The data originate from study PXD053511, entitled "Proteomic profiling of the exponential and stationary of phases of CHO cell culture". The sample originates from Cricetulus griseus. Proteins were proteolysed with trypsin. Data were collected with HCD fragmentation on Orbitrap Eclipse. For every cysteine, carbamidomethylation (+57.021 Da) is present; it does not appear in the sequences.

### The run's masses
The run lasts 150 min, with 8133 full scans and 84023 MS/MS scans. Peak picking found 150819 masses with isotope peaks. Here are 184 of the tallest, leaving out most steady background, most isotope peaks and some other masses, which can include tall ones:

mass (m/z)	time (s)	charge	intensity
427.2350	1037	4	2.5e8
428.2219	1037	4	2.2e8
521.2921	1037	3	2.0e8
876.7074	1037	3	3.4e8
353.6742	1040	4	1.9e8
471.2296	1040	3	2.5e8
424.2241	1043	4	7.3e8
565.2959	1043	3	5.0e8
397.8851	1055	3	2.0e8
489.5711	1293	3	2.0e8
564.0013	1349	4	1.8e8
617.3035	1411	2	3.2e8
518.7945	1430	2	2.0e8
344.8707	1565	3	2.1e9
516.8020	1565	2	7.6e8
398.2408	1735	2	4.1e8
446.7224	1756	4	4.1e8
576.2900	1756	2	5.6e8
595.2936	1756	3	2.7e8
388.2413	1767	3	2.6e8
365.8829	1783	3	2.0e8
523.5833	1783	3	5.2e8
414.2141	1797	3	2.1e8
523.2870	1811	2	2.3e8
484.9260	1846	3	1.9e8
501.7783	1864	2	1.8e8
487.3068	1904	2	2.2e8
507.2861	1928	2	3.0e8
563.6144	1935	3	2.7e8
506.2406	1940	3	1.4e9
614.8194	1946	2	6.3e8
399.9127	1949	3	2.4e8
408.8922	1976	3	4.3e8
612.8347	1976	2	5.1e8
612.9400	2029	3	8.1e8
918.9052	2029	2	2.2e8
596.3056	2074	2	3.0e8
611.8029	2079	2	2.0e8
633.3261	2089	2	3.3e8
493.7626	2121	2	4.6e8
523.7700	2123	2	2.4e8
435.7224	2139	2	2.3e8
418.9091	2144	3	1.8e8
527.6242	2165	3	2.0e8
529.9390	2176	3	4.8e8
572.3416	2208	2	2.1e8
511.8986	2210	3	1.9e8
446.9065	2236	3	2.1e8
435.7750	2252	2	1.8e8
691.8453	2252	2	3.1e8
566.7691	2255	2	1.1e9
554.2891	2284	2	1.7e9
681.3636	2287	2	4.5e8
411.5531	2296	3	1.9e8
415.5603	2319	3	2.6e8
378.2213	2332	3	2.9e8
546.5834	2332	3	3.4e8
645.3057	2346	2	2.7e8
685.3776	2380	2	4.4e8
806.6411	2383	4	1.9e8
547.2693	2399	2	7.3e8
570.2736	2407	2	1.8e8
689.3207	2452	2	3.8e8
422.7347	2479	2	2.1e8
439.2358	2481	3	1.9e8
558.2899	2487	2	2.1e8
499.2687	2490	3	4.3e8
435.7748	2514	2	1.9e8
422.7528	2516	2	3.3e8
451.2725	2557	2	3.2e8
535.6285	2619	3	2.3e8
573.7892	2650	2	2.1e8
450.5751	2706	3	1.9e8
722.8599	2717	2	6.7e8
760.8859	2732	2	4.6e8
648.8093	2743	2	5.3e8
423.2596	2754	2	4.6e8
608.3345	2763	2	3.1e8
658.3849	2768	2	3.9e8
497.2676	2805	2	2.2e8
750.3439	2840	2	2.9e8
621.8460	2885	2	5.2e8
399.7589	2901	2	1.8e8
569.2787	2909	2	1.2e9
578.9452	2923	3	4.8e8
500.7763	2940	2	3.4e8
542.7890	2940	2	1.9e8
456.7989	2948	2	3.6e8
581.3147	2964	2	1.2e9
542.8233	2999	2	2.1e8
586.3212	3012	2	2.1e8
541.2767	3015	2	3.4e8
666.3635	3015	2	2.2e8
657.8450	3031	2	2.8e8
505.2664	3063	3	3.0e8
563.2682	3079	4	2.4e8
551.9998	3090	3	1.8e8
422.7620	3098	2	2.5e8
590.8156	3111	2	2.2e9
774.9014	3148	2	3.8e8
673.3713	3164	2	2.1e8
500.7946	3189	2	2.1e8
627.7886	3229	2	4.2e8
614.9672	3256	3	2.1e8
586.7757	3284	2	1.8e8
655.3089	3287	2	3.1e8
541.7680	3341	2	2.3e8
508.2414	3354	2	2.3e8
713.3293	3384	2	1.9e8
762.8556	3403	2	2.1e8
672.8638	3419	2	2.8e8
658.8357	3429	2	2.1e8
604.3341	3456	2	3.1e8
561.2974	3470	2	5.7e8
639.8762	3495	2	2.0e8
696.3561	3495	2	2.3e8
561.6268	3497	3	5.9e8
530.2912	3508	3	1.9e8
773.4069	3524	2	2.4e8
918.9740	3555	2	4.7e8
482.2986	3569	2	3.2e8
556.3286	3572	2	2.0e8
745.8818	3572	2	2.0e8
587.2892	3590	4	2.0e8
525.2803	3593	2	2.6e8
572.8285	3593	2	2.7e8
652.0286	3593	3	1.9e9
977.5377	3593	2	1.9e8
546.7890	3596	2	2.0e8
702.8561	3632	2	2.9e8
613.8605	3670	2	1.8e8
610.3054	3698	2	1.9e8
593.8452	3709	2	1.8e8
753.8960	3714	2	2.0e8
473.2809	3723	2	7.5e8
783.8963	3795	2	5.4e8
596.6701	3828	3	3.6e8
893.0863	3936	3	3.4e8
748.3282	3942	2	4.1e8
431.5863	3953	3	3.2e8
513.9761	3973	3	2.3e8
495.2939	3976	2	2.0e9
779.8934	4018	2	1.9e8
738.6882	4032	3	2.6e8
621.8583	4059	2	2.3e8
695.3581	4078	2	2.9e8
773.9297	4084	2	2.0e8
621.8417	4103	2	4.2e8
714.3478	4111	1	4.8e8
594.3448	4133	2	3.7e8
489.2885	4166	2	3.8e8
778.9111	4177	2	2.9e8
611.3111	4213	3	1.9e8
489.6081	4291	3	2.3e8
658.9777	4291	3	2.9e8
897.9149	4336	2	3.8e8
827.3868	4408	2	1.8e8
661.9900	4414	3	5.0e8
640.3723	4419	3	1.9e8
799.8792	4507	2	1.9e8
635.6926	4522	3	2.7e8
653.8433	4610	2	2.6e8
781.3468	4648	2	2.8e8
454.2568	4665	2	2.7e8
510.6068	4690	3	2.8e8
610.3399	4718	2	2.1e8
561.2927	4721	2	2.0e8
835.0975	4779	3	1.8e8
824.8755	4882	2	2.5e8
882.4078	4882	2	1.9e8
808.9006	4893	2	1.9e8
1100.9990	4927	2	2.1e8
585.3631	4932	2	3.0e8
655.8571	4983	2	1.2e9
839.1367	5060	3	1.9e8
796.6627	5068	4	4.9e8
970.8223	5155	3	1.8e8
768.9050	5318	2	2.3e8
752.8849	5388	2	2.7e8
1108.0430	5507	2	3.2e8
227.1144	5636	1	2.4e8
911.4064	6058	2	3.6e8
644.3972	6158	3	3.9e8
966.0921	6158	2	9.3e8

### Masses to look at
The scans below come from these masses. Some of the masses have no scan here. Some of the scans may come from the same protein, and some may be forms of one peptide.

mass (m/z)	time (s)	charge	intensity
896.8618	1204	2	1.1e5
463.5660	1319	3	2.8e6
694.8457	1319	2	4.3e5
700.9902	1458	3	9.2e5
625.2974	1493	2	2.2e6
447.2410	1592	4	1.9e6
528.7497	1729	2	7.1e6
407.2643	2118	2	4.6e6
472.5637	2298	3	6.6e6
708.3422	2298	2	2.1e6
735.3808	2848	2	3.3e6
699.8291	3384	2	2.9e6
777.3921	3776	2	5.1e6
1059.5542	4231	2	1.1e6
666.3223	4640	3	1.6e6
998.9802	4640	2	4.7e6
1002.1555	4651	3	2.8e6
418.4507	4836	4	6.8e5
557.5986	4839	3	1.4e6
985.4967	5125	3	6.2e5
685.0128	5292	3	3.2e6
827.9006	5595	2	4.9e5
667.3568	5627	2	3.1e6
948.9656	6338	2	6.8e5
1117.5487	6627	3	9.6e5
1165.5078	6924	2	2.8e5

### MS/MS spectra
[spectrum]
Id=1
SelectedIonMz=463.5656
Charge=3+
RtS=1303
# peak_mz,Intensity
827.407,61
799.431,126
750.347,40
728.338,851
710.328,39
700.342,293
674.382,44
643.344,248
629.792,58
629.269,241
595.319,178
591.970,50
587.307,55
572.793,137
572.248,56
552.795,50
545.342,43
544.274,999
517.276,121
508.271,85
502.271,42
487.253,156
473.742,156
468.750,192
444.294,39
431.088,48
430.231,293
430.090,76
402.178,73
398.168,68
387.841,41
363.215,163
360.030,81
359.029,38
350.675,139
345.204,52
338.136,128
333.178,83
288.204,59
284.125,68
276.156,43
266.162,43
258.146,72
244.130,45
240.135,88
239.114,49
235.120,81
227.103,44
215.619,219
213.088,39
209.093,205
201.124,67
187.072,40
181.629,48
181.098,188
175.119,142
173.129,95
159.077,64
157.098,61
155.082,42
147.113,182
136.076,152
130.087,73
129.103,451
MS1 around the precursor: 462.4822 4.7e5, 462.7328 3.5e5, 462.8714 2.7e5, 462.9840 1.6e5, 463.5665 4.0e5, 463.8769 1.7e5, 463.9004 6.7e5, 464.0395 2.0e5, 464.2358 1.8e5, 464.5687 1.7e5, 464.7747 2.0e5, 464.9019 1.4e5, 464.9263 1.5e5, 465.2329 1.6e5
Top hit: EPEPHGVVGGPGEK (prob. 0.99)
Fragment ions: 147.113 y1 | 276.156 y2 | 333.178 y3 | 430.231 y4 | 215.619 y4 2+ | 487.253 y5 | 244.130 y5 2+ | 544.274 y6 | 643.344 y7 | 799.431 y9 | 468.750 y10 2+ | 517.276 y11 2+ | 227.103 b2 | 129.103 y1-H2O | 130.087 y1-NH3 | 258.146 y2-H2O | 508.271 y11-H2O 2+ | 572.793 y12-H2O 2+ | 209.093 b2-H2O | 338.136 b3-H2O | 572.248 b5-H2O | 629.269 b6-H2O | 728.338 b7-H2O | 827.407 b8-H2O | 155.082 int GP | 157.098 int GV | 159.077 int GE-CO | 187.072 int GE | 235.120 int PH | 284.125 int PGE

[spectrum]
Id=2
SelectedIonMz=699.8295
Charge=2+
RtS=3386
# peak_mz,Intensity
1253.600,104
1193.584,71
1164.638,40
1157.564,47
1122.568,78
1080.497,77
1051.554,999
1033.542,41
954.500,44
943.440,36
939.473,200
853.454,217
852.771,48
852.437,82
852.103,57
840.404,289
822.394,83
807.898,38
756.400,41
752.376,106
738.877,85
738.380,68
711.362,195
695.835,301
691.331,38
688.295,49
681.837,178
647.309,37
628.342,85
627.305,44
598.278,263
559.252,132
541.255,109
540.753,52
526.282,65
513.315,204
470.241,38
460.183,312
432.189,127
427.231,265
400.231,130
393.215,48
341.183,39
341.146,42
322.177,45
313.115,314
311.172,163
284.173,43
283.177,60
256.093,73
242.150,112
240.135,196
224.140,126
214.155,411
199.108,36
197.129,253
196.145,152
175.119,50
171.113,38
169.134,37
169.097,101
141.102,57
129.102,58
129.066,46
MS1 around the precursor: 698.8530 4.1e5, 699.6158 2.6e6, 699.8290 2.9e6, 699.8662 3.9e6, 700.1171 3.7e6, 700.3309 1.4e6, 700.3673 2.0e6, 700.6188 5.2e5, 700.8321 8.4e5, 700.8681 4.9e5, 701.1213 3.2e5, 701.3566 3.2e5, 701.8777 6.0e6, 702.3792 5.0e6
Top hit: TN(-nh3)GGFVELGPCHK (prob. 0.70)
Fragment ions: 284.173 y2 | 541.255 y4 | 598.278 y5 | 711.362 y6 | 840.404 y7 | 939.473 y8 | 470.241 y8 2+ | 256.093 b3 | 313.115 b4 | 460.183 b5 | 559.252 b6 | 688.295 b7 | 129.102 y1-H2O | 822.394 y7-H2O | 432.189 a5

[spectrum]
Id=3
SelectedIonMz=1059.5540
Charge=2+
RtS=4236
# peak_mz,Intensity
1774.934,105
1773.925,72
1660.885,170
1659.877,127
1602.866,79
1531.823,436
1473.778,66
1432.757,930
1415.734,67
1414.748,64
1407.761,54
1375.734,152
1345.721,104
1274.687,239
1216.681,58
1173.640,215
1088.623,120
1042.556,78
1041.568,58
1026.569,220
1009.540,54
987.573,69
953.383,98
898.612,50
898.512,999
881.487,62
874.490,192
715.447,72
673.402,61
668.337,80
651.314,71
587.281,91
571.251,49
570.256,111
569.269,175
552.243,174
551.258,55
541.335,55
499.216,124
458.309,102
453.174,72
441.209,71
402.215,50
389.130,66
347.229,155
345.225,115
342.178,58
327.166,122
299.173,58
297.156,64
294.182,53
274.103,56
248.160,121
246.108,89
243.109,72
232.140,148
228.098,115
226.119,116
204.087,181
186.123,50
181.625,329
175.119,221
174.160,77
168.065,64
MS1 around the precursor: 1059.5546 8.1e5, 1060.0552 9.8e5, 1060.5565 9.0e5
Top hit: SGTVNGAVGTTFQPQNTLLGR (prob. 0.99)
Fragment ions: 175.119 y1 | 232.140 y2 | 345.225 y3 | 458.309 y4 | 673.402 y6 | 898.512 y8 | 1026.569 y9 | 1173.640 y10 | 1274.687 y11 | 1375.734 y12 | 1432.757 y13 | 1531.823 y14 | 1602.866 y15 | 1659.877 y16 | 1773.925 y17 | 246.108 b3 | 587.281 b7 | 881.487 y8-NH3 | 1009.540 y9-NH3 | 1414.748 y13-H2O | 1415.734 y13-NH3 | 228.098 b3-H2O | 327.166 b4-H2O | 441.209 b5-H2O | 499.216 b6-NH3 | 569.269 b7-H2O | 570.256 b7-NH3 | 668.337 b8-H2O | 226.119 int QP | 243.109 int QN | 342.178 int VNGA | 1660.885 y16 13C | 1774.934 y17 13C

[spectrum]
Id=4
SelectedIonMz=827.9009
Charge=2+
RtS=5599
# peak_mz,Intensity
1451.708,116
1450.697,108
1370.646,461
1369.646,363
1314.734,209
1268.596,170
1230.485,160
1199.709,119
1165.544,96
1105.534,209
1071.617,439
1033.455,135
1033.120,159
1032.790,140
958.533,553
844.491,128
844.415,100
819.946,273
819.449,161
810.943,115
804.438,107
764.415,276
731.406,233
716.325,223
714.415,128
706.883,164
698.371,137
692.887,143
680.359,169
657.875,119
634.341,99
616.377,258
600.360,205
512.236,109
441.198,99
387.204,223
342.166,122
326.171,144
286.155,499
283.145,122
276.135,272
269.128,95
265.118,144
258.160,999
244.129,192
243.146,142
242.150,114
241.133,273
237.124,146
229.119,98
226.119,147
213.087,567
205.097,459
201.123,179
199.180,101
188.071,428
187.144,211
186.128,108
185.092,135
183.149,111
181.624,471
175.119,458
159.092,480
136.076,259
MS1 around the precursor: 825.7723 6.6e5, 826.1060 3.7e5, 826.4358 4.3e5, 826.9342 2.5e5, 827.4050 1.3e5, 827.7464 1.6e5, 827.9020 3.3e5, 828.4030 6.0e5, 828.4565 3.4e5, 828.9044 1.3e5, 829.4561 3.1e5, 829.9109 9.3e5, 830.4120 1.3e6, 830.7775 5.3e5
Top hit: WVTYFNKPDIDAW (prob. 0.99)
Fragment ions: 205.097 y1 | 276.135 y2 | 716.325 y6 | 844.415 y7 | 1105.534 y9 | 1268.596 y10 | 1369.646 y11 | 286.155 b2 | 387.204 b3 | 1450.697 b12 | 258.160 a2 | 326.171 int PDI | 441.198 int PDID | 512.236 int PDIDA | 136.076 imm. Y | 159.092 imm. W | 1370.646 y11 13C | 1451.708 b12 13C

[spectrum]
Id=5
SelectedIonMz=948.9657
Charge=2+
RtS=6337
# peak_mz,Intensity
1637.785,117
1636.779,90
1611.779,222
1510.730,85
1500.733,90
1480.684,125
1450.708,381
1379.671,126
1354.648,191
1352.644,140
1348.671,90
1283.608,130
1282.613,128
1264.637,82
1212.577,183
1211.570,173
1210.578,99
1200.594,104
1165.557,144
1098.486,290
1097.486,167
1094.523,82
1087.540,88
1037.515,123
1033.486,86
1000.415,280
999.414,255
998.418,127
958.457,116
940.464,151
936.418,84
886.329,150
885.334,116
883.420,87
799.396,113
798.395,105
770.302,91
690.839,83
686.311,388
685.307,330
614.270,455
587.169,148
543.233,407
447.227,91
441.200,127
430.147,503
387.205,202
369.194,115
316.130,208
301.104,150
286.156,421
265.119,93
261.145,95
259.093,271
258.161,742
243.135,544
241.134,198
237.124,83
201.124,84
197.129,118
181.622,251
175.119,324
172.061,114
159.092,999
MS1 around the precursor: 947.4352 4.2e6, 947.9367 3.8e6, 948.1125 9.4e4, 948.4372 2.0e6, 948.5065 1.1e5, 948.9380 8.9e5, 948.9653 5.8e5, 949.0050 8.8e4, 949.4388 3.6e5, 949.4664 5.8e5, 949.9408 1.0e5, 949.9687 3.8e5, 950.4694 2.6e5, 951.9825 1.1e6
Relative to scan 4, the neutral mass is about 242.13 Da heavier. Recurring here: scan 4's b2, b3 and b12. Moved by the same mass: that scan's y1 to 447.227 (y3 here), y6 to 958.457 (y8 here), y10 to 1510.730 (y12 here), y11 to 1611.779 (y13 here).
Top hit: WVTYFNKPDIDAWEL (prob. 0.99)
Fragment ions: 261.145 y2 | 447.227 y3 | 958.457 y8 | 1200.594 y10 | 1510.730 y12 | 1611.779 y13 | 286.156 b2 | 387.205 b3 | 1264.637 b10 | 1379.671 b11 | 1450.708 b12 | 1636.779 b13 | 883.420 b14 2+ | 243.135 y2-H2O | 369.194 b3-H2O | 258.161 a2 | 441.200 int PDID | 159.092 imm. W | 1637.785 b13 13C

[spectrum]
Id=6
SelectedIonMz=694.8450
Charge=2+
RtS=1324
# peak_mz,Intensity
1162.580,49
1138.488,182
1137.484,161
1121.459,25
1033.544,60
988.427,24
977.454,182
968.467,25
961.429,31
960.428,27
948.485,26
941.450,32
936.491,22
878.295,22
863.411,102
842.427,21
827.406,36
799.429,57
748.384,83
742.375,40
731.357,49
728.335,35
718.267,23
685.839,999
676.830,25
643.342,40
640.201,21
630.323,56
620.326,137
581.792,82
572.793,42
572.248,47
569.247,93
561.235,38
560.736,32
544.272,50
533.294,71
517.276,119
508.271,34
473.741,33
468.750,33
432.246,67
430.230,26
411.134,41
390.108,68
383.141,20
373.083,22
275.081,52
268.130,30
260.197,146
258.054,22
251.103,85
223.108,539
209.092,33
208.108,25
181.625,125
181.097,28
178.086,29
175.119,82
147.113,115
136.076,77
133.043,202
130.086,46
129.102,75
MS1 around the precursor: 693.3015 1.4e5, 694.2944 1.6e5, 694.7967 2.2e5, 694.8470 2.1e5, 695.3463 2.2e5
The same neutral mass as scan 1, in a different charge state and at about the same time. The peaks in common include scan 1's y1, y4, y6, y7, y9, y10 2+ and y11 2+.
Top hit: EPEPHGVVGGPGEK (prob. 0.99)
Fragment ions: 147.113 y1 | 430.230 y4 | 544.272 y6 | 643.342 y7 | 799.429 y9 | 936.491 y10 | 468.750 y10 2+ | 1033.544 y11 | 517.276 y11 2+ | 1162.580 y12 | 581.792 y12 2+ | 630.323 y13 2+ | 129.102 y1-H2O | 130.086 y1-NH3 | 508.271 y11-H2O 2+ | 572.793 y12-H2O 2+ | 209.092 b2-H2O | 572.248 b5-H2O | 728.335 b7-H2O | 827.406 b8-H2O | 941.450 b10-H2O | 685.839 precursor-H2O 2+
Another precursor seems to contribute: SYCNDQSTGDIK, charge 2, m/z 694.29; its peaks: 251.103 b2 | 260.197 y2 | 411.134 b3 | 432.246 y4 | 533.294 y5 | 620.326 y6 | 640.201 b5 | 748.384 y7 | 863.411 y8 | 977.454 y9 | 1137.484 y10

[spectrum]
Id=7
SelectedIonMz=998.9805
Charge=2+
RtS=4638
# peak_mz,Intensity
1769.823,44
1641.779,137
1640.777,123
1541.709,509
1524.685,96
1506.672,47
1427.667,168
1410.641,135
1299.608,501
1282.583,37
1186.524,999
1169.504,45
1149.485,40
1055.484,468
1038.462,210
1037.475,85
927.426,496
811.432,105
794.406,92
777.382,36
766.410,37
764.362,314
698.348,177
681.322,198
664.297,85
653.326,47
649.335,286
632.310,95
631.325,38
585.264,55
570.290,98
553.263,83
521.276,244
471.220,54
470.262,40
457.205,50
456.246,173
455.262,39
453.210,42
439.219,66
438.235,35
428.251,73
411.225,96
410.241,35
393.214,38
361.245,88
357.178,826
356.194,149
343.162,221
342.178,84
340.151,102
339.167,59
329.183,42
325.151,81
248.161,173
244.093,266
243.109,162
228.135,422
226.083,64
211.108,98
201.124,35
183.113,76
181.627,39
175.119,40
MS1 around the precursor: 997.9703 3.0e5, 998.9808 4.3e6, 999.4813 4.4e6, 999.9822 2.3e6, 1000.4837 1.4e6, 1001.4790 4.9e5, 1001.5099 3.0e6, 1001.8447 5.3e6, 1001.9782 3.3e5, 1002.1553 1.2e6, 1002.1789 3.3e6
Top hit: INEVNQLMQYDQCLTK (prob. 0.99)
Fragment ions: 248.161 y2 | 361.245 y3 | 521.276 y4 | 649.335 y5 | 764.362 y6 | 927.426 y7 | 1055.484 y8 | 1186.524 y9 | 1299.608 y10 | 1427.667 y11 | 1541.709 y12 | 1640.777 y13 | 1769.823 y14 | 228.135 b2 | 357.178 b3 | 456.246 b4 | 570.290 b5 | 698.348 b6 | 811.432 b7 | 631.325 y5-H2O | 632.310 y5-NH3 | 1037.475 y8-H2O | 1038.462 y8-NH3 | 1169.504 y9-NH3 | 1282.583 y10-NH3 | 1410.641 y11-NH3 | 1524.685 y12-NH3 | 211.108 b2-NH3 | 339.167 b3-H2O | 340.151 b3-NH3 | 438.235 b4-H2O | 439.219 b4-NH3 | 553.263 b5-NH3 | 681.322 b6-NH3 | 794.406 b7-NH3 | 329.183 a3 | 428.251 a4 | 226.083 int NE-H2O | 243.109 int NQ | 244.093 int NE | 325.151 int NEV-H2O | 342.178 int VNQ | 343.162 int NEV | 356.194 int NQL | 455.262 int VNQL | 457.205 int NEVN | 471.220 int EVNQ | 1641.779 y13 13C

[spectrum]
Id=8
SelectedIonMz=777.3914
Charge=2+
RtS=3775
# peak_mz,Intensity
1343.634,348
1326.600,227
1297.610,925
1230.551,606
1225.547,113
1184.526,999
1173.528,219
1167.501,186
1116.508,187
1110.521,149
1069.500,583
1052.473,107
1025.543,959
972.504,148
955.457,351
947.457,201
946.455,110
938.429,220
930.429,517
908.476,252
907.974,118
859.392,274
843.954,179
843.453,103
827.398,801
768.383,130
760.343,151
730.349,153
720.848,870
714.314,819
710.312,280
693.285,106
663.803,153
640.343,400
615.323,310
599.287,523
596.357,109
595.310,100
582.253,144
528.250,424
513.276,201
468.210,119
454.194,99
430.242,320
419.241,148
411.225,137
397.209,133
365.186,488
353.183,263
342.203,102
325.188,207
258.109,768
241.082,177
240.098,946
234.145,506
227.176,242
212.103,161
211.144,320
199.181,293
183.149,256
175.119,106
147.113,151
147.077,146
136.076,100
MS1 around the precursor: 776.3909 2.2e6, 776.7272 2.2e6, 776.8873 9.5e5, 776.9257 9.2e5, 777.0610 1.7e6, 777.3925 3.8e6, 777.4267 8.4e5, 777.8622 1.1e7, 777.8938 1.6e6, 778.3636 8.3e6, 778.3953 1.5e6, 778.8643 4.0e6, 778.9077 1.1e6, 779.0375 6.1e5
Top hit: LPLGGWAEDGQPASR (prob. 0.99)
Fragment ions: 175.119 y1 | 430.242 y4 | 615.323 y6 | 730.349 y7 | 859.392 y8 | 930.429 y9 | 1116.508 y10 | 1173.528 y11 | 1230.551 y12 | 1343.634 y13 | 720.848 y14 2+ | 211.144 b2 | 1326.600 y13-NH3 | 663.803 y13-NH3 2+ | 183.149 a2 | 768.383 precursor-H2O 2+ | 325.188 int PLGG
Another precursor seems to contribute: EQLDNQLDAYMSK, charge 2, m/z 777.86; its peaks: 147.113 y1 | 234.145 y2 | 258.109 b2 | 365.186 y3 | 528.250 y4 | 599.287 y5 | 714.314 y6 | 827.398 y7 | 955.457 y8 | 1069.500 y9 | 1184.526 y10 | 1297.610 y11

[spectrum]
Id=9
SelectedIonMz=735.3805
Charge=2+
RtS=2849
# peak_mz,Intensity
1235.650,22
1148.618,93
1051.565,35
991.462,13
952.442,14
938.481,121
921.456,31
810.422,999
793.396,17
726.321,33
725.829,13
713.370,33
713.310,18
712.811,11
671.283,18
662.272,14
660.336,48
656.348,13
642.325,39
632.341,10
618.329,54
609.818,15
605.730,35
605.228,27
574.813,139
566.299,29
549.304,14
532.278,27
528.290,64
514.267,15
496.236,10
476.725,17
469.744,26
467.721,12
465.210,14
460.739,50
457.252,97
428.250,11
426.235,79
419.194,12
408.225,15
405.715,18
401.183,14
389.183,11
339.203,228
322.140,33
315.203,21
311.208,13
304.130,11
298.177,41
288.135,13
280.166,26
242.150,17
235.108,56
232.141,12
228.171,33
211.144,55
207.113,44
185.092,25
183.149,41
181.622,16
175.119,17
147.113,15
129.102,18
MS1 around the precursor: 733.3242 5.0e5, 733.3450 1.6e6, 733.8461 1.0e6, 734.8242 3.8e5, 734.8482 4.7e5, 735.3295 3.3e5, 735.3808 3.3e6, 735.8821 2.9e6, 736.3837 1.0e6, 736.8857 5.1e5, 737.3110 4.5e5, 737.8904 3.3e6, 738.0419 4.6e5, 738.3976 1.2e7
Top hit: SFSPLQPGQAPQGR (prob. 0.99)
Fragment ions: 175.119 y1 | 232.141 y2 | 457.252 y4 | 528.290 y5 | 656.348 y6 | 713.370 y7 | 810.422 y8 | 405.715 y8 2+ | 938.481 y9 | 469.744 y9 2+ | 1051.565 y10 | 1148.618 y11 | 574.813 y11 2+ | 1235.650 y12 | 618.329 y12 2+ | 235.108 b2 | 322.140 b3 | 419.194 b4 | 532.278 b5 | 660.336 b6 | 793.396 y8-NH3 | 921.456 y9-NH3 | 566.299 y11-NH3 2+ | 609.818 y12-NH3 2+ | 304.130 b3-H2O | 401.183 b4-H2O | 514.267 b5-H2O | 642.325 b6-H2O | 207.113 a2 | 632.341 a6 | 183.149 int PL-CO | 185.092 int SP | 211.144 int PL | 242.150 int LQ | 280.166 int SPL-H2O | 298.177 int SPL | 339.203 int PLQ | 426.235 int SPLQ

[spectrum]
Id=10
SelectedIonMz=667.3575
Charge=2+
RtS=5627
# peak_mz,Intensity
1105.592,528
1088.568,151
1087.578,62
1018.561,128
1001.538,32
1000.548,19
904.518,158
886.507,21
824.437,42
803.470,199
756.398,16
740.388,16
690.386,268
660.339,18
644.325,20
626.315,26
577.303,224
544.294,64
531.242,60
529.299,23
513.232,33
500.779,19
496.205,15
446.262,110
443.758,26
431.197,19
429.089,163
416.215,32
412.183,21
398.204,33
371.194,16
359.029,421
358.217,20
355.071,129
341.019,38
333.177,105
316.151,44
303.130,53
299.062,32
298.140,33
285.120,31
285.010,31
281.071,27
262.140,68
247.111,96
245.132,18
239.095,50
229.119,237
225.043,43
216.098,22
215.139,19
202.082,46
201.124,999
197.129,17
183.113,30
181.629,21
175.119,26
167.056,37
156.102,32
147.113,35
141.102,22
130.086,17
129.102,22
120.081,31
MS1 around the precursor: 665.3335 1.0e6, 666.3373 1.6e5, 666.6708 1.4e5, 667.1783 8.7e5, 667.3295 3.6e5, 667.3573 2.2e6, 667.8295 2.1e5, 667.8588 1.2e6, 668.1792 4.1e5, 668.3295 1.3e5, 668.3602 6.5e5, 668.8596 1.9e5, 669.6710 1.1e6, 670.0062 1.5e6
Top hit: DISNTLIMLADK (prob. 0.99)
Fragment ions: 147.113 y1 | 262.140 y2 | 333.177 y3 | 446.262 y4 | 577.303 y5 | 690.386 y6 | 803.470 y7 | 904.518 y8 | 1018.561 y9 | 1105.592 y10 | 229.119 b2 | 316.151 b3 | 531.242 b5 | 644.325 b6 | 1001.538 b9 | 129.102 y1-H2O | 130.086 y1-NH3 | 886.507 y8-H2O | 443.758 y8-H2O 2+ | 1000.548 y9-H2O | 500.779 y9-H2O 2+ | 1087.578 y10-H2O | 1088.568 y10-NH3 | 544.294 y10-H2O 2+ | 298.140 b3-H2O | 412.183 b4-H2O | 513.232 b5-H2O | 626.315 b6-H2O | 740.388 b7-NH3 | 201.124 a2 | 197.129 int TL-H2O | 202.082 int SN | 215.139 int TL | 216.098 int NT | 245.132 int IM | 285.120 int SNT-H2O | 303.130 int SNT | 358.217 int LIM | 416.215 int ISNT | 431.197 int MLAD

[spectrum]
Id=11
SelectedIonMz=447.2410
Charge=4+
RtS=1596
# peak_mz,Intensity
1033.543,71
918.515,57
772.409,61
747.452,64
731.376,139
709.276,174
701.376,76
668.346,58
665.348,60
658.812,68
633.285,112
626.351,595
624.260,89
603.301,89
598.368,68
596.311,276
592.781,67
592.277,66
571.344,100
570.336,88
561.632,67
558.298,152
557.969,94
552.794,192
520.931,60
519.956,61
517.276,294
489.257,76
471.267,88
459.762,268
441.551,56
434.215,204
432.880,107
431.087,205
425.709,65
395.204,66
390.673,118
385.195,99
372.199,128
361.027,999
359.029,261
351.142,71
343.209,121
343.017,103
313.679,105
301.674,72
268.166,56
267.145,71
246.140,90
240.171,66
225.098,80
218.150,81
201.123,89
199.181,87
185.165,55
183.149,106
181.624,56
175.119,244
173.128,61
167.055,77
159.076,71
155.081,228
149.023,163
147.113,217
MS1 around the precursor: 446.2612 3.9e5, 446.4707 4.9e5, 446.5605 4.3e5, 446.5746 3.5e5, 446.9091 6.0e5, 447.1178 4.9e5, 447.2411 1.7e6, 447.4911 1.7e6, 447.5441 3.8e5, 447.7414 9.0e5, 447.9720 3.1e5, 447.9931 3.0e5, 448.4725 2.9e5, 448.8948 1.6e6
Top hit: NNRPISADGNYRPLAK (prob. 0.99)
Fragment ions: 147.113 y1 | 218.150 y2 | 747.452 y6 | 918.515 y8 | 459.762 y8 2+ | 1033.543 y9 | 517.276 y9 2+ | 552.794 y10 2+ | 596.311 y11 2+ | 701.376 y13 2+ | 519.956 y14 3+ | 557.969 y15 3+ | 385.195 b3 | 201.123 y2-NH3 | 425.709 b8-H2O 2+ | 592.781 b11-H2O 2+ | 434.215 int NYR

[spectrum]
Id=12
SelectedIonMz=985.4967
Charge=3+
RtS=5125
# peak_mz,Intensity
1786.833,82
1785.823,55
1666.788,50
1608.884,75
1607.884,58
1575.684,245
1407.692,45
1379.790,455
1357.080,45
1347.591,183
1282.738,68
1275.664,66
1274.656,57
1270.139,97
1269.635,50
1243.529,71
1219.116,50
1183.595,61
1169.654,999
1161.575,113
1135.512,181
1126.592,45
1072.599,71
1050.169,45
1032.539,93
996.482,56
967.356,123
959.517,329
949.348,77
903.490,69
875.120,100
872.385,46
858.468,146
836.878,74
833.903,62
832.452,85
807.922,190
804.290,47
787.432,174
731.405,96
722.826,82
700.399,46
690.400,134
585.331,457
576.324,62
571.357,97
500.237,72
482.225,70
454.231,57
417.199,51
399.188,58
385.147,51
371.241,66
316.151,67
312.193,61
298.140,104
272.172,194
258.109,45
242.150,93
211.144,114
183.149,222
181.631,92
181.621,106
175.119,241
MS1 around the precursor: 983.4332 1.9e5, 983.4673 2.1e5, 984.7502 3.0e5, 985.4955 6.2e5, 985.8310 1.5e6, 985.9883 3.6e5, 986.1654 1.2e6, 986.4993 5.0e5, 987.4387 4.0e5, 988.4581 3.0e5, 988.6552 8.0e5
Top hit: DSLTTADSSKEPDPMPLPLTASETVVPR (prob. 0.99)
Fragment ions: 175.119 y1 | 272.172 y2 | 371.241 y3 | 571.357 y5 | 700.399 y6 | 787.432 y7 | 858.468 y8 | 959.517 y9 | 1072.599 y10 | 1169.654 y11 | 585.331 y11 2+ | 1282.738 y12 | 1379.790 y13 | 690.400 y13 2+ | 1607.884 y15 | 1183.595 y22 2+ | 1219.116 y23 2+ | 1269.635 y24 2+ | 316.151 b3 | 417.199 b4 | 1135.512 b11 | 1347.591 b13 | 722.826 b14 2+ | 1575.684 b15 | 836.878 b16 2+ | 1785.823 b17 | 576.324 y11-H2O 2+ | 298.140 b3-H2O | 399.188 b4-H2O | 500.237 b5-H2O | 183.149 int PL-CO | 211.144 int PL | 312.193 int PLT | 1270.139 y24 2+ 13C | 1608.884 y15 13C | 1786.833 b17 13C
Another precursor seems to contribute: LAGGGPGMDREPVGLEEPVEQSSTAAQLEEATSQELVR, charge 4, m/z 985.24; its peaks: 242.150 b3 | 731.405 y6 | 832.452 y7 | 903.490 y8 | 1032.539 y9 | 1161.575 y10 | 1274.656 y11

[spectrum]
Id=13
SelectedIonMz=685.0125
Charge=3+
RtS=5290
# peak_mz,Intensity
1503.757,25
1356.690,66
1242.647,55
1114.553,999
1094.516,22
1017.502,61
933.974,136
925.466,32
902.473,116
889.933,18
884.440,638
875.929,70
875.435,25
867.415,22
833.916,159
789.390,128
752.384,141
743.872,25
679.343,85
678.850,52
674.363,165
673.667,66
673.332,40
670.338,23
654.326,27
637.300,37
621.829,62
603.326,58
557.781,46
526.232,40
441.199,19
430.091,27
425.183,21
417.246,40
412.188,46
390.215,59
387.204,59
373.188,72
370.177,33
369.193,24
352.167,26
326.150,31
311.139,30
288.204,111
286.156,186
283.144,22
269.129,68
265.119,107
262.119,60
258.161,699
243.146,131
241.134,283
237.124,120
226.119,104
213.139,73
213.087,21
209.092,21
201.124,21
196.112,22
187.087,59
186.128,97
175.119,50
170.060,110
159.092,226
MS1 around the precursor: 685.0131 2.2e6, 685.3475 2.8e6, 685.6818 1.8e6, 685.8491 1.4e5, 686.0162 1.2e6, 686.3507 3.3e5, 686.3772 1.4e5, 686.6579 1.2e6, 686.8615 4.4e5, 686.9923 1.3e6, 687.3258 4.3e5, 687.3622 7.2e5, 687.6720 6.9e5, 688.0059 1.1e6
Compared with scan 5, this peptide measures about 156.10 Da heavier. The peaks in common include that scan's b2 and b3. Moved by the same mass: that scan's y2 to 417.246 (y3 here), y3 to 603.326 (y4 here), y8 to 1114.553 (y9 here), y10 to 1356.690 (y11 here).
Top hit: WVTYFNKPDIDAWELR (prob. 0.99)
Fragment ions: 175.119 y1 | 288.204 y2 | 417.246 y3 | 603.326 y4 | 674.363 y5 | 789.390 y6 | 902.473 y7 | 1017.502 y8 | 1114.553 y9 | 557.781 y9 2+ | 1242.647 y10 | 621.829 y10 2+ | 1356.690 y11 | 678.850 y11 2+ | 1503.757 y12 | 752.384 y12 2+ | 833.916 y13 2+ | 884.440 y14 2+ | 933.974 y15 2+ | 286.156 b2 | 387.204 b3 | 670.338 y11-NH3 2+ | 743.872 y12-NH3 2+ | 875.435 y14-H2O 2+ | 875.929 y14-NH3 2+ | 925.466 y15-NH3 2+ | 369.193 b3-H2O | 258.161 a2 | 201.124 int VT | 213.087 int PD | 237.124 int TY-CO | 243.146 int NK | 262.119 int FN | 265.119 int TY | 283.144 int YF-CO | 311.139 int YF | 390.215 int FNK | 412.188 int TYF | 425.183 int YFN | 441.199 int PDID | 526.232 int TYFN | 159.092 imm. W

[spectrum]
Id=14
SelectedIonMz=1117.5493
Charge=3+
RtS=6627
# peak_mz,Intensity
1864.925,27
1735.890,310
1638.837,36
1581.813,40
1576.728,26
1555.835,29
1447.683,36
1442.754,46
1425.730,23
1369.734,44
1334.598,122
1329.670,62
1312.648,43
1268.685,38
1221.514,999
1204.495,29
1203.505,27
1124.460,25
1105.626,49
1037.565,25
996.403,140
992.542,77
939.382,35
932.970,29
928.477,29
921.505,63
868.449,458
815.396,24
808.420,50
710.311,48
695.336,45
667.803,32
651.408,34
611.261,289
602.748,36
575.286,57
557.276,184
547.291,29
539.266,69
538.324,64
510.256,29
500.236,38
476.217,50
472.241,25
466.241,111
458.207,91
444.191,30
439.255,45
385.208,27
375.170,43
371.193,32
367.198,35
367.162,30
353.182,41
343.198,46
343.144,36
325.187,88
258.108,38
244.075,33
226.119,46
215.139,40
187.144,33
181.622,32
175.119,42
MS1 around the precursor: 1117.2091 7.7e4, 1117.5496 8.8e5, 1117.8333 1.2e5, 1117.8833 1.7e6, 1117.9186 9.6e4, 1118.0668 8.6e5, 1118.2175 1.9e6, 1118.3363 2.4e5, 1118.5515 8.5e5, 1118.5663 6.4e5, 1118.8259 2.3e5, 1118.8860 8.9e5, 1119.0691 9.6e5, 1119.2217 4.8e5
Top hit: TICTVPIIDVINGNTYEIIPQGGGDEDGYAR (prob. 0.90)
Fragment ions: 175.119 y1 | 466.241 y4 | 710.311 y6 | 939.382 y9 | 996.403 y10 | 1124.460 y11 | 1221.514 y12 | 611.261 y12 2+ | 1334.598 y13 | 667.803 y13 2+ | 1447.683 y14 | 1576.728 y15 | 215.139 b2 | 375.170 b3 | 476.217 b4 | 575.286 b5 | 1203.505 y12-H2O | 1204.495 y12-NH3 | 602.748 y12-NH3 2+ | 458.207 b4-H2O | 557.276 b5-H2O | 187.144 a2 | 547.291 a5 | 226.119 int PQ | 439.255 int PIID | 538.324 int PIIDV | 651.408 int PIIDVI
Another precursor seems to contribute: EAGIEPGPDTYLALLNAYAEK, charge 2, m/z 1118.07; its peaks: 258.108 b3 | 371.193 b4 | 500.236 b5 | 510.256 y4 | 695.336 y6 | 808.420 y7 | 921.505 y8 | 992.542 y9 | 1105.626 y10 | 1268.685 y11 | 1369.734 y12 | 1581.813 y14 | 1638.837 y15 | 1735.890 y16 | 1864.925 y17

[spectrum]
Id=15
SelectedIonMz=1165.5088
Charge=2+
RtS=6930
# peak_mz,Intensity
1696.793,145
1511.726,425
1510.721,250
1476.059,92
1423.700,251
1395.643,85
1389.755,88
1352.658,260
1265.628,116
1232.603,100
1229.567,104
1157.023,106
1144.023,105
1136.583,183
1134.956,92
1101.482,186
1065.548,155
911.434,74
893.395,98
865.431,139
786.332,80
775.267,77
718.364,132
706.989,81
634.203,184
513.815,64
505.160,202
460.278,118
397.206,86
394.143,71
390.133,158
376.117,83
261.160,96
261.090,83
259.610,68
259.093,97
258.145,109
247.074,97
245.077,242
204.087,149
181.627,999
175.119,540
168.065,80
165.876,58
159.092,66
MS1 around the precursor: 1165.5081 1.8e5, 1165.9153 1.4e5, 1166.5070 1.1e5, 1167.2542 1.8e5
Top hit: DEMEEWSASEASLFEEALEK (prob. 0.99)
Fragment ions: 460.278 y4 | 718.364 y6 | 865.431 y7 | 1065.548 y9 | 1136.583 y10 | 1265.628 y11 | 1352.658 y12 | 1423.700 y13 | 1510.721 y14 | 1696.793 y15 | 245.077 b2 | 376.117 b3 | 505.160 b4 | 634.203 b5 | 258.145 y2-H2O | 390.133 int EME | 159.092 imm. W | 1511.726 y14 13C

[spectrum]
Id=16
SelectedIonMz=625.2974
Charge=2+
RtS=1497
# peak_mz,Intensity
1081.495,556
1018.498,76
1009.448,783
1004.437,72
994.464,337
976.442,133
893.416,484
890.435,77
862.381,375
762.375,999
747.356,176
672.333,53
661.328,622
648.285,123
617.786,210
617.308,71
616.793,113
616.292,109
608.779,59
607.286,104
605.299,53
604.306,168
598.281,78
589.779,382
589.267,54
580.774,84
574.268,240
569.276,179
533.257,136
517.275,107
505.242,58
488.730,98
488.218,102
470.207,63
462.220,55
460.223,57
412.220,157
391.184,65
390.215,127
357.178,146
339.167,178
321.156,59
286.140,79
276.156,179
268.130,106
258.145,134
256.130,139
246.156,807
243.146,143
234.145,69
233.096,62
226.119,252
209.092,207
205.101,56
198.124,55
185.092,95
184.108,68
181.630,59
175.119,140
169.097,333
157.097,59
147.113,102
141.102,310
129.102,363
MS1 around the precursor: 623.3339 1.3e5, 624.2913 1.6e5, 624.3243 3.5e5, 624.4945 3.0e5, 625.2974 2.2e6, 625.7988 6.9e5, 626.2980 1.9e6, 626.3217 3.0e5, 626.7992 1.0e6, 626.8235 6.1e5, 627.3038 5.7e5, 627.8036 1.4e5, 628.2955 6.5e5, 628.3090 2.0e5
Top hit: APSTMTGSGVDAR (prob. 0.99)
Fragment ions: 175.119 y1 | 246.156 y2 | 517.275 y5 | 604.306 y6 | 661.328 y7 | 762.375 y8 | 893.416 y9 | 994.464 y10 | 1081.495 y11 | 589.779 y12 2+ | 169.097 b2 | 256.130 b3 | 357.178 b4 | 488.218 b5 | 589.267 b6 | 1004.437 b11 | 488.730 y10-H2O 2+ | 580.774 y12-H2O 2+ | 339.167 b4-H2O | 470.207 b5-H2O | 141.102 a2 | 460.223 a5 | 976.442 a11 | 616.292 precursor-H2O 2+ | 129.102 int GV-CO | 157.097 int GV | 185.092 int PS | 205.101 int TM-CO | 233.096 int TM | 268.130 int PST-H2O | 286.140 int PST | 616.793 precursor-H2O 2+ 13C

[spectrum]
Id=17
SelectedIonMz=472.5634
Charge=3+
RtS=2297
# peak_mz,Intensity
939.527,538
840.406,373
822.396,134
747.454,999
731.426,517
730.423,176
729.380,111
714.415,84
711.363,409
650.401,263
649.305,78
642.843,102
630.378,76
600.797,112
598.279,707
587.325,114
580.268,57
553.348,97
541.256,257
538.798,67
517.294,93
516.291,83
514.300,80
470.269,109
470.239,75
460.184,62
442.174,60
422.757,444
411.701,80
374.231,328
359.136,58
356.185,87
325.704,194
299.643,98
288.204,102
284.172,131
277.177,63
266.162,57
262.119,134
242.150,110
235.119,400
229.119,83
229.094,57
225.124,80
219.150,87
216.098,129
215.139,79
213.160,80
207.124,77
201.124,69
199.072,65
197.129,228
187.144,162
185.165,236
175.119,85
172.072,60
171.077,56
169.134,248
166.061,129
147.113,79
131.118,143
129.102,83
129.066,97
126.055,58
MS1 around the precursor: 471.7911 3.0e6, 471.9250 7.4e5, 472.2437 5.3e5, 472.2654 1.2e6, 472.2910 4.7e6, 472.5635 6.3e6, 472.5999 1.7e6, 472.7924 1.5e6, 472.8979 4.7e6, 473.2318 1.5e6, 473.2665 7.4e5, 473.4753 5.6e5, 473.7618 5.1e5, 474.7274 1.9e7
Top hit: TNGGFVELGPCHK (prob. 0.99)
Fragment ions: 147.113 y1 | 284.172 y2 | 541.256 y4 | 598.279 y5 | 299.643 y5 2+ | 711.363 y6 | 356.185 y6 2+ | 840.406 y7 | 470.239 y8 2+ | 600.797 y11 2+ | 216.098 b2 | 129.102 y1-H2O | 266.162 y2-H2O | 822.396 y7-H2O | 411.701 y7-H2O 2+ | 649.305 y12-NH3 2+ | 199.072 b2-NH3 | 460.184 b5-NH3 | 229.094 int NGG | 262.119 int GGF

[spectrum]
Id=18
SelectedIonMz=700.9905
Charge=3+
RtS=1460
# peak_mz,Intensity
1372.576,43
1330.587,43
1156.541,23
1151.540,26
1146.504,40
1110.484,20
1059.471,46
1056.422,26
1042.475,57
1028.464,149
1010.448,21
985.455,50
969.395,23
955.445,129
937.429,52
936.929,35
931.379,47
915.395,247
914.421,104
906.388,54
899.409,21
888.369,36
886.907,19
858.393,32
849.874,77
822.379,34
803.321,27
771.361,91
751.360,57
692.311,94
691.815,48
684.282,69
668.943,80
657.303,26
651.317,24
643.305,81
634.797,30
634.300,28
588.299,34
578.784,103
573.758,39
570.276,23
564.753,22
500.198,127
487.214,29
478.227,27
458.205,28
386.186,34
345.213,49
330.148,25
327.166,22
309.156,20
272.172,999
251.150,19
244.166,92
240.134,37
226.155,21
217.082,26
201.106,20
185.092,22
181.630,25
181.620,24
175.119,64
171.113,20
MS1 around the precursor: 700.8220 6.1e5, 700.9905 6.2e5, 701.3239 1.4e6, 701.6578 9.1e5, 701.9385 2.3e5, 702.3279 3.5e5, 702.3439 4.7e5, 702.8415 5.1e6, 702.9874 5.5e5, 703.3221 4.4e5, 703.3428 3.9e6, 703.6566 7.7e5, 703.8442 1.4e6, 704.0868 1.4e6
Top hit: MPTQSEEQKSPSPSAEDPR (prob. 0.99)
Fragment ions: 175.119 y1 | 272.172 y2 | 771.361 y7 | 386.186 y7 2+ | 858.393 y8 | 955.445 y9 | 478.227 y9 2+ | 1042.475 y10 | 822.379 y15 2+ | 936.929 y17 2+ | 985.455 y18 2+ | 657.303 y18 3+ | 330.148 b3 | 458.205 b4 | 803.321 b7 | 931.379 b8 | 1059.471 b9 | 1146.504 b10 | 573.758 b10 2+ | 1330.587 b12 | 915.395 b17 2+ | 937.429 y9-H2O | 564.753 b10-H2O 2+ | 906.388 b17-H2O 2+ | 201.106 a2 | 185.092 int SP | 217.082 int SE | 309.156 int PTQ-H2O | 327.166 int PTQ | 500.198 int PSAED

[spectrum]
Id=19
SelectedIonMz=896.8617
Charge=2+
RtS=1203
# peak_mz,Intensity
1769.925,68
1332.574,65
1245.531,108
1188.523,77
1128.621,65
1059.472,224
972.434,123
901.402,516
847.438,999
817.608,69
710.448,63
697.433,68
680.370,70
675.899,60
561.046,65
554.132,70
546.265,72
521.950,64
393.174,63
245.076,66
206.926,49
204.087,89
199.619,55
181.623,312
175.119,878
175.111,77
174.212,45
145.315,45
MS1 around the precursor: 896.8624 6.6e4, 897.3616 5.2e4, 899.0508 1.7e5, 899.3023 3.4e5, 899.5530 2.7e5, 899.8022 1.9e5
Top hit: ESDESGESAPEEGGEGAR (prob. 0.90)
Fragment ions: 175.119 y1 | 546.265 y6 | 901.402 y9 | 972.434 y10 | 1059.472 y11 | 1188.523 y12 | 1245.531 y13 | 1332.574 y14 | 245.076 int DE

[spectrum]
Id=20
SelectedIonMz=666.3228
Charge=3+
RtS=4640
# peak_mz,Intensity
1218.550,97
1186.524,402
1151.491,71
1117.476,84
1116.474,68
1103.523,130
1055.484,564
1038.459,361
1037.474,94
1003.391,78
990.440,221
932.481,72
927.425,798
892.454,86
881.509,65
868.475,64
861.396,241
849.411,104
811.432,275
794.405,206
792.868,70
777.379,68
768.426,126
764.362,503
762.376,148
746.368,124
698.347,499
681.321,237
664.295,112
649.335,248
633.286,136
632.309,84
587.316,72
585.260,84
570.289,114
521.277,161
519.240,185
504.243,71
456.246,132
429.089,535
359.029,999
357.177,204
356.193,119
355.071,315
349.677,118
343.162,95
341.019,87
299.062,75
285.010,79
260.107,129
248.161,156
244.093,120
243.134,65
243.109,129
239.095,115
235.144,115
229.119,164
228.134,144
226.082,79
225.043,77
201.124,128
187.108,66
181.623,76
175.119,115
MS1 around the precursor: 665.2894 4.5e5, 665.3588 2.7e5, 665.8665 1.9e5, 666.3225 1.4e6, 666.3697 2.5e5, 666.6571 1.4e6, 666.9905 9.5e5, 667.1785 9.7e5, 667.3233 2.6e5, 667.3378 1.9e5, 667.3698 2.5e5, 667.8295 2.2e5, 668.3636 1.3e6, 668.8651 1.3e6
The same neutral mass as scan 7, at another charge and at about the same time. Shared peaks include that scan's b7, y2, y4, y5, y6, y7, y8 and y9.
Top hit: INEVNQLMQYDQCLTK (prob. 0.99)
Fragment ions: 248.161 y2 | 521.277 y4 | 649.335 y5 | 764.362 y6 | 927.425 y7 | 1055.484 y8 | 1186.524 y9 | 228.134 b2 | 357.177 b3 | 456.246 b4 | 570.289 b5 | 698.347 b6 | 811.432 b7 | 632.309 y5-NH3 | 1037.474 y8-H2O | 1038.459 y8-NH3 | 519.240 y8-H2O 2+ | 681.321 b6-NH3 | 794.405 b7-NH3 | 201.124 int EV-CO | 226.082 int NE-H2O | 229.119 int EV | 243.109 int NQ | 244.093 int NE | 260.107 int MQ | 343.162 int NEV | 356.193 int NQL

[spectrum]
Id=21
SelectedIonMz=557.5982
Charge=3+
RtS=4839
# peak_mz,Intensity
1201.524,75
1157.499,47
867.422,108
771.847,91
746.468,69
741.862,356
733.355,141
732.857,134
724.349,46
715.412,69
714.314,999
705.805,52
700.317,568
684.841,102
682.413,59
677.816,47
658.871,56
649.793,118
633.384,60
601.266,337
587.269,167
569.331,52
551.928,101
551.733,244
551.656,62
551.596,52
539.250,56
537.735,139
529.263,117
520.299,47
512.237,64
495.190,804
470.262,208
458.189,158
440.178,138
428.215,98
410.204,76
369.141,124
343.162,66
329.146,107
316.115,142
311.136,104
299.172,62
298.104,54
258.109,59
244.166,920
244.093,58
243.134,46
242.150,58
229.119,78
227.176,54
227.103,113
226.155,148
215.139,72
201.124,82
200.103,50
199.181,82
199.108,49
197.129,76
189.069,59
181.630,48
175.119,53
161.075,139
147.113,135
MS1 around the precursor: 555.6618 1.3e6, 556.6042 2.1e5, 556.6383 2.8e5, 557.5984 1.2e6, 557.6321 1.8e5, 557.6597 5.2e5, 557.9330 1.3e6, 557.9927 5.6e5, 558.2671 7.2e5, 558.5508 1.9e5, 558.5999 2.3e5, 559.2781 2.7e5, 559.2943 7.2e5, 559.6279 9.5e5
Top hit: GMNTLVGYDLVPEPK plus a calcium ion in place of two protons (+37.947 Da), site not determined (prob. 0.90)
Fragment ions: 147.113 y1 | 244.166 y2 | 470.262 y4 | 569.331 y5 | 682.413 y6 | 684.841 y12 2+ | 741.862 y13 2+ | 189.069 b2 | 1201.524 b11 | 226.155 y2-H2O | 732.857 y13-H2O 2+ | 733.355 y13-NH3 2+ | 161.075 a2 | 551.596 precursor-H2O 3+ | 551.928 precursor-NH3 3+

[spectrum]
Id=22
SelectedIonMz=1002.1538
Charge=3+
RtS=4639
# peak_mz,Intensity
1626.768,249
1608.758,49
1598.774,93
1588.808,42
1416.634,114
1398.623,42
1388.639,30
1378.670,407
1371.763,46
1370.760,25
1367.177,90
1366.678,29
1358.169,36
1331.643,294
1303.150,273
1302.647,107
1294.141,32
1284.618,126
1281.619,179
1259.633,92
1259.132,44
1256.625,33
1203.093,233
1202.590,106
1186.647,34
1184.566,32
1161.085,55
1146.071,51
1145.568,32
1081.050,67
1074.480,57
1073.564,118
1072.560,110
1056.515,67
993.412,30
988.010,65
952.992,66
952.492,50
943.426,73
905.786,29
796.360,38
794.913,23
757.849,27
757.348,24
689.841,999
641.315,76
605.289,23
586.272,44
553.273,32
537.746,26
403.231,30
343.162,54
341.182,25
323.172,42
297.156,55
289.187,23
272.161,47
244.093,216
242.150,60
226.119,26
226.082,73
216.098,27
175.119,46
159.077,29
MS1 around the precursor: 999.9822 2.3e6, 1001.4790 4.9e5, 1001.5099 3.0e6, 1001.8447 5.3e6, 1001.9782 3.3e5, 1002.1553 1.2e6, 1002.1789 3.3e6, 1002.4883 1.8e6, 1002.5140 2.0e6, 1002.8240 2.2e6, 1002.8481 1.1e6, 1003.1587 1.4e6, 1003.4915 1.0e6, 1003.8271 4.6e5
Top hit: ENVPEDSRPATGYPLPPQIFNESQYR (prob. 0.99)
Fragment ions: 175.119 y1 | 553.273 y4 | 796.360 y6 | 943.426 y7 | 1056.515 y8 | 1184.566 y9 | 1281.619 y10 | 641.315 y10 2+ | 1378.670 y11 | 689.841 y11 2+ | 1588.808 y13 | 794.913 y13 2+ | 1161.085 y20 2+ | 1331.643 y23 2+ | 244.093 b2 | 343.162 b3 | 1416.634 b13 | 757.348 b14 2+ | 1626.768 b15 | 226.082 b2-H2O | 1398.623 b13-H2O | 1608.758 b15-H2O | 216.098 a2 | 1388.639 a13 | 1598.774 a15 | 226.119 int PQ | 242.150 int QI | 323.172 int PPQ | 757.849 b14 2+ 13C
Another precursor seems to contribute: SALQSINEWASQTTDGKLPEVTKDVER, charge 3, m/z 1001.51; its peaks: 159.077 b2 | 272.161 b3 | 403.231 y3 | 1072.560 y9 | 1370.760 y12

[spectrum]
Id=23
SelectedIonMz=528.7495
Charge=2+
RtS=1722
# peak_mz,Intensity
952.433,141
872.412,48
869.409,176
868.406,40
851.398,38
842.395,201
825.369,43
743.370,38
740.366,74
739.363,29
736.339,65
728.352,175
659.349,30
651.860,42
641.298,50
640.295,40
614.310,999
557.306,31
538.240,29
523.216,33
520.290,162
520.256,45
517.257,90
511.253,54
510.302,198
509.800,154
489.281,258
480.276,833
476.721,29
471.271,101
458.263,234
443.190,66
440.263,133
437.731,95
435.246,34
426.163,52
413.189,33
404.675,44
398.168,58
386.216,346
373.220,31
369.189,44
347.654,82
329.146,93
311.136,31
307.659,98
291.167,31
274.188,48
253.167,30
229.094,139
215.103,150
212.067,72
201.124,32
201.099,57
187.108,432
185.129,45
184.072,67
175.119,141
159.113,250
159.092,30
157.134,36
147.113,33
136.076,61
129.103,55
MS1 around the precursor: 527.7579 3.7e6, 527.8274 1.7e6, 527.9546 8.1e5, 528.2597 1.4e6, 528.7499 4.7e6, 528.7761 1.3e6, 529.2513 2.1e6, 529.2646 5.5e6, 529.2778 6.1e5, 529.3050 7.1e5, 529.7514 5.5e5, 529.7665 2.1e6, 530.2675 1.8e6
Top hit: DVNNPMPNR (prob. 0.99)
Fragment ions: 175.119 y1 | 386.216 y3 | 517.257 y4 | 614.310 y5 | 307.659 y5 2+ | 728.352 y6 | 842.395 y7 | 215.103 b2 | 329.146 b3 | 443.190 b4 | 369.189 y3-NH3 | 825.369 y7-NH3 | 413.189 y7-NH3 2+ | 311.136 b3-H2O | 426.163 b4-NH3 | 523.216 b5-NH3 | 187.108 a2 | 201.099 int NN-CO | 229.094 int NN
Another precursor seems to contribute: SVEVEGYGSK, charge 2, m/z 527.76; its peaks: 147.113 y1 | 291.167 y3 | 511.253 y5 | 640.295 y6 | 739.363 y7 | 868.406 y8

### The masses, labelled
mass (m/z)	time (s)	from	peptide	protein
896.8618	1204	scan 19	ESDESGESAPEEGGEGAR	Atg9a
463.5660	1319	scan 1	EPEPHGVVGGPGEK	Galnt7
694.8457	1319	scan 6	EPEPHGVVGGPGEK	Galnt7
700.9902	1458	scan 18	MPTQSEEQKSPSPSAEDPR	Metastasis-associated protein MTA3 (A0A8C2QHU0)
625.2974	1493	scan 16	APSTMTGSGVDAR	Atg9a
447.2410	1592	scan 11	NNRPISADGNYRPLAK	Pcm1
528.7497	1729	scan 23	DVNNPMPNR	Galnt7
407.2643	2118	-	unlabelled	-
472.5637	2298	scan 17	TNGGFVELGPCHK	Galnt7
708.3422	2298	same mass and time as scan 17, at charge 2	TNGGFVELGPCHK	Galnt7
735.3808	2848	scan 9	SFSPLQPGQAPQGR	Atg9a
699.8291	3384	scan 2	TN(-nh3)GGFVELGPCHK (uncertain)	Galnt7, if the peptide is right
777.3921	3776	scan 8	LPLGGWAEDGQPASR	Atg9a
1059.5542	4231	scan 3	SGTVNGAVGTTFQPQNTLLGR	Metastasis-associated protein MTA3 (A0A8C2QHU0)
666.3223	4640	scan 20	INEVNQLMQYDQCLTK	Galnt7
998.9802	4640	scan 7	INEVNQLMQYDQCLTK	Galnt7
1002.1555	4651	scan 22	ENVPEDSRPATGYPLPPQIFNESQYR	SH3 domain-binding glutamic acid-rich-like protein 1 (A0A061I0I3)
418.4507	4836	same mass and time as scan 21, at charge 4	GMNTLVGYDLVPEPK + a calcium ion in place of two protons (+37.947 Da) (site open)	Cytochrome c oxidase subunit 5A, mitochondrial (A0A3L7HNP1)
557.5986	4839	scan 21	GMNTLVGYDLVPEPK plus a calcium ion in place of two protons (+37.947 Da), site not determined	Cytochrome c oxidase subunit 5A, mitochondrial (A0A3L7HNP1)
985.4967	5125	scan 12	DSLTTADSSKEPDPMPLPLTASETVVPR	Pcm1
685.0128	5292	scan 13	WVTYFNKPDIDAWELR	Cytochrome c oxidase subunit 5A, mitochondrial (A0A3L7HNP1)
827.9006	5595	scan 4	WVTYFNKPDIDAW	Cytochrome c oxidase subunit 5A, mitochondrial (A0A3L7HNP1)
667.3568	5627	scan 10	DISNTLIMLADK	Metastasis-associated protein MTA3 (A0A8C2QHU0)
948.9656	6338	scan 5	WVTYFNKPDIDAWEL	Cytochrome c oxidase subunit 5A, mitochondrial (A0A3L7HNP1)
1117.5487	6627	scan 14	TICTVPIIDVINGNTYEIIPQGGGDEDGYAR	a variant or close relative of Galnt7
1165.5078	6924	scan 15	DEMEEWSASEASLFEEALEK	Metastasis-associated protein MTA3 (A0A8C2QHU0)

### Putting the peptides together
- Scans 1, 6, 7, 14, 17, 20 and 23: 5 peptides of Polypeptide N-acetylgalactosaminyltransferase (Galnt7, A0A8C2LPC3) or of its close relatives. Scan 2 may belong here too.
- Scans 3, 10, 15 and 18: 4 peptides of Metastasis-associated protein MTA3 (A0A8C2QHU0). These scans cover residues 50-61, 266-285, 356-376 and 417-435 of its 586 residues.
- Scans 4, 5, 13 and 21: 4 peptides of Cytochrome c oxidase subunit 5A, mitochondrial (LOC100765757, A0A3L7HNP1). These scans cover residues 52-67 and 69-83 of its 146 residues.
- Scans 8, 9, 16 and 19: 4 peptides of Autophagy-related protein 9 (Atg9a, A0A8C2MQ54). These scans cover residues 656-682, 736-753 and 806-820 of its 856 residues.
- Scans 11 and 12: 2 peptides of Pericentriolar material 1 protein isoform X1 (Pcm1, A0A9J7F475). These scans cover residues 1088-1103 and 2028-2055 of its 2162 residues.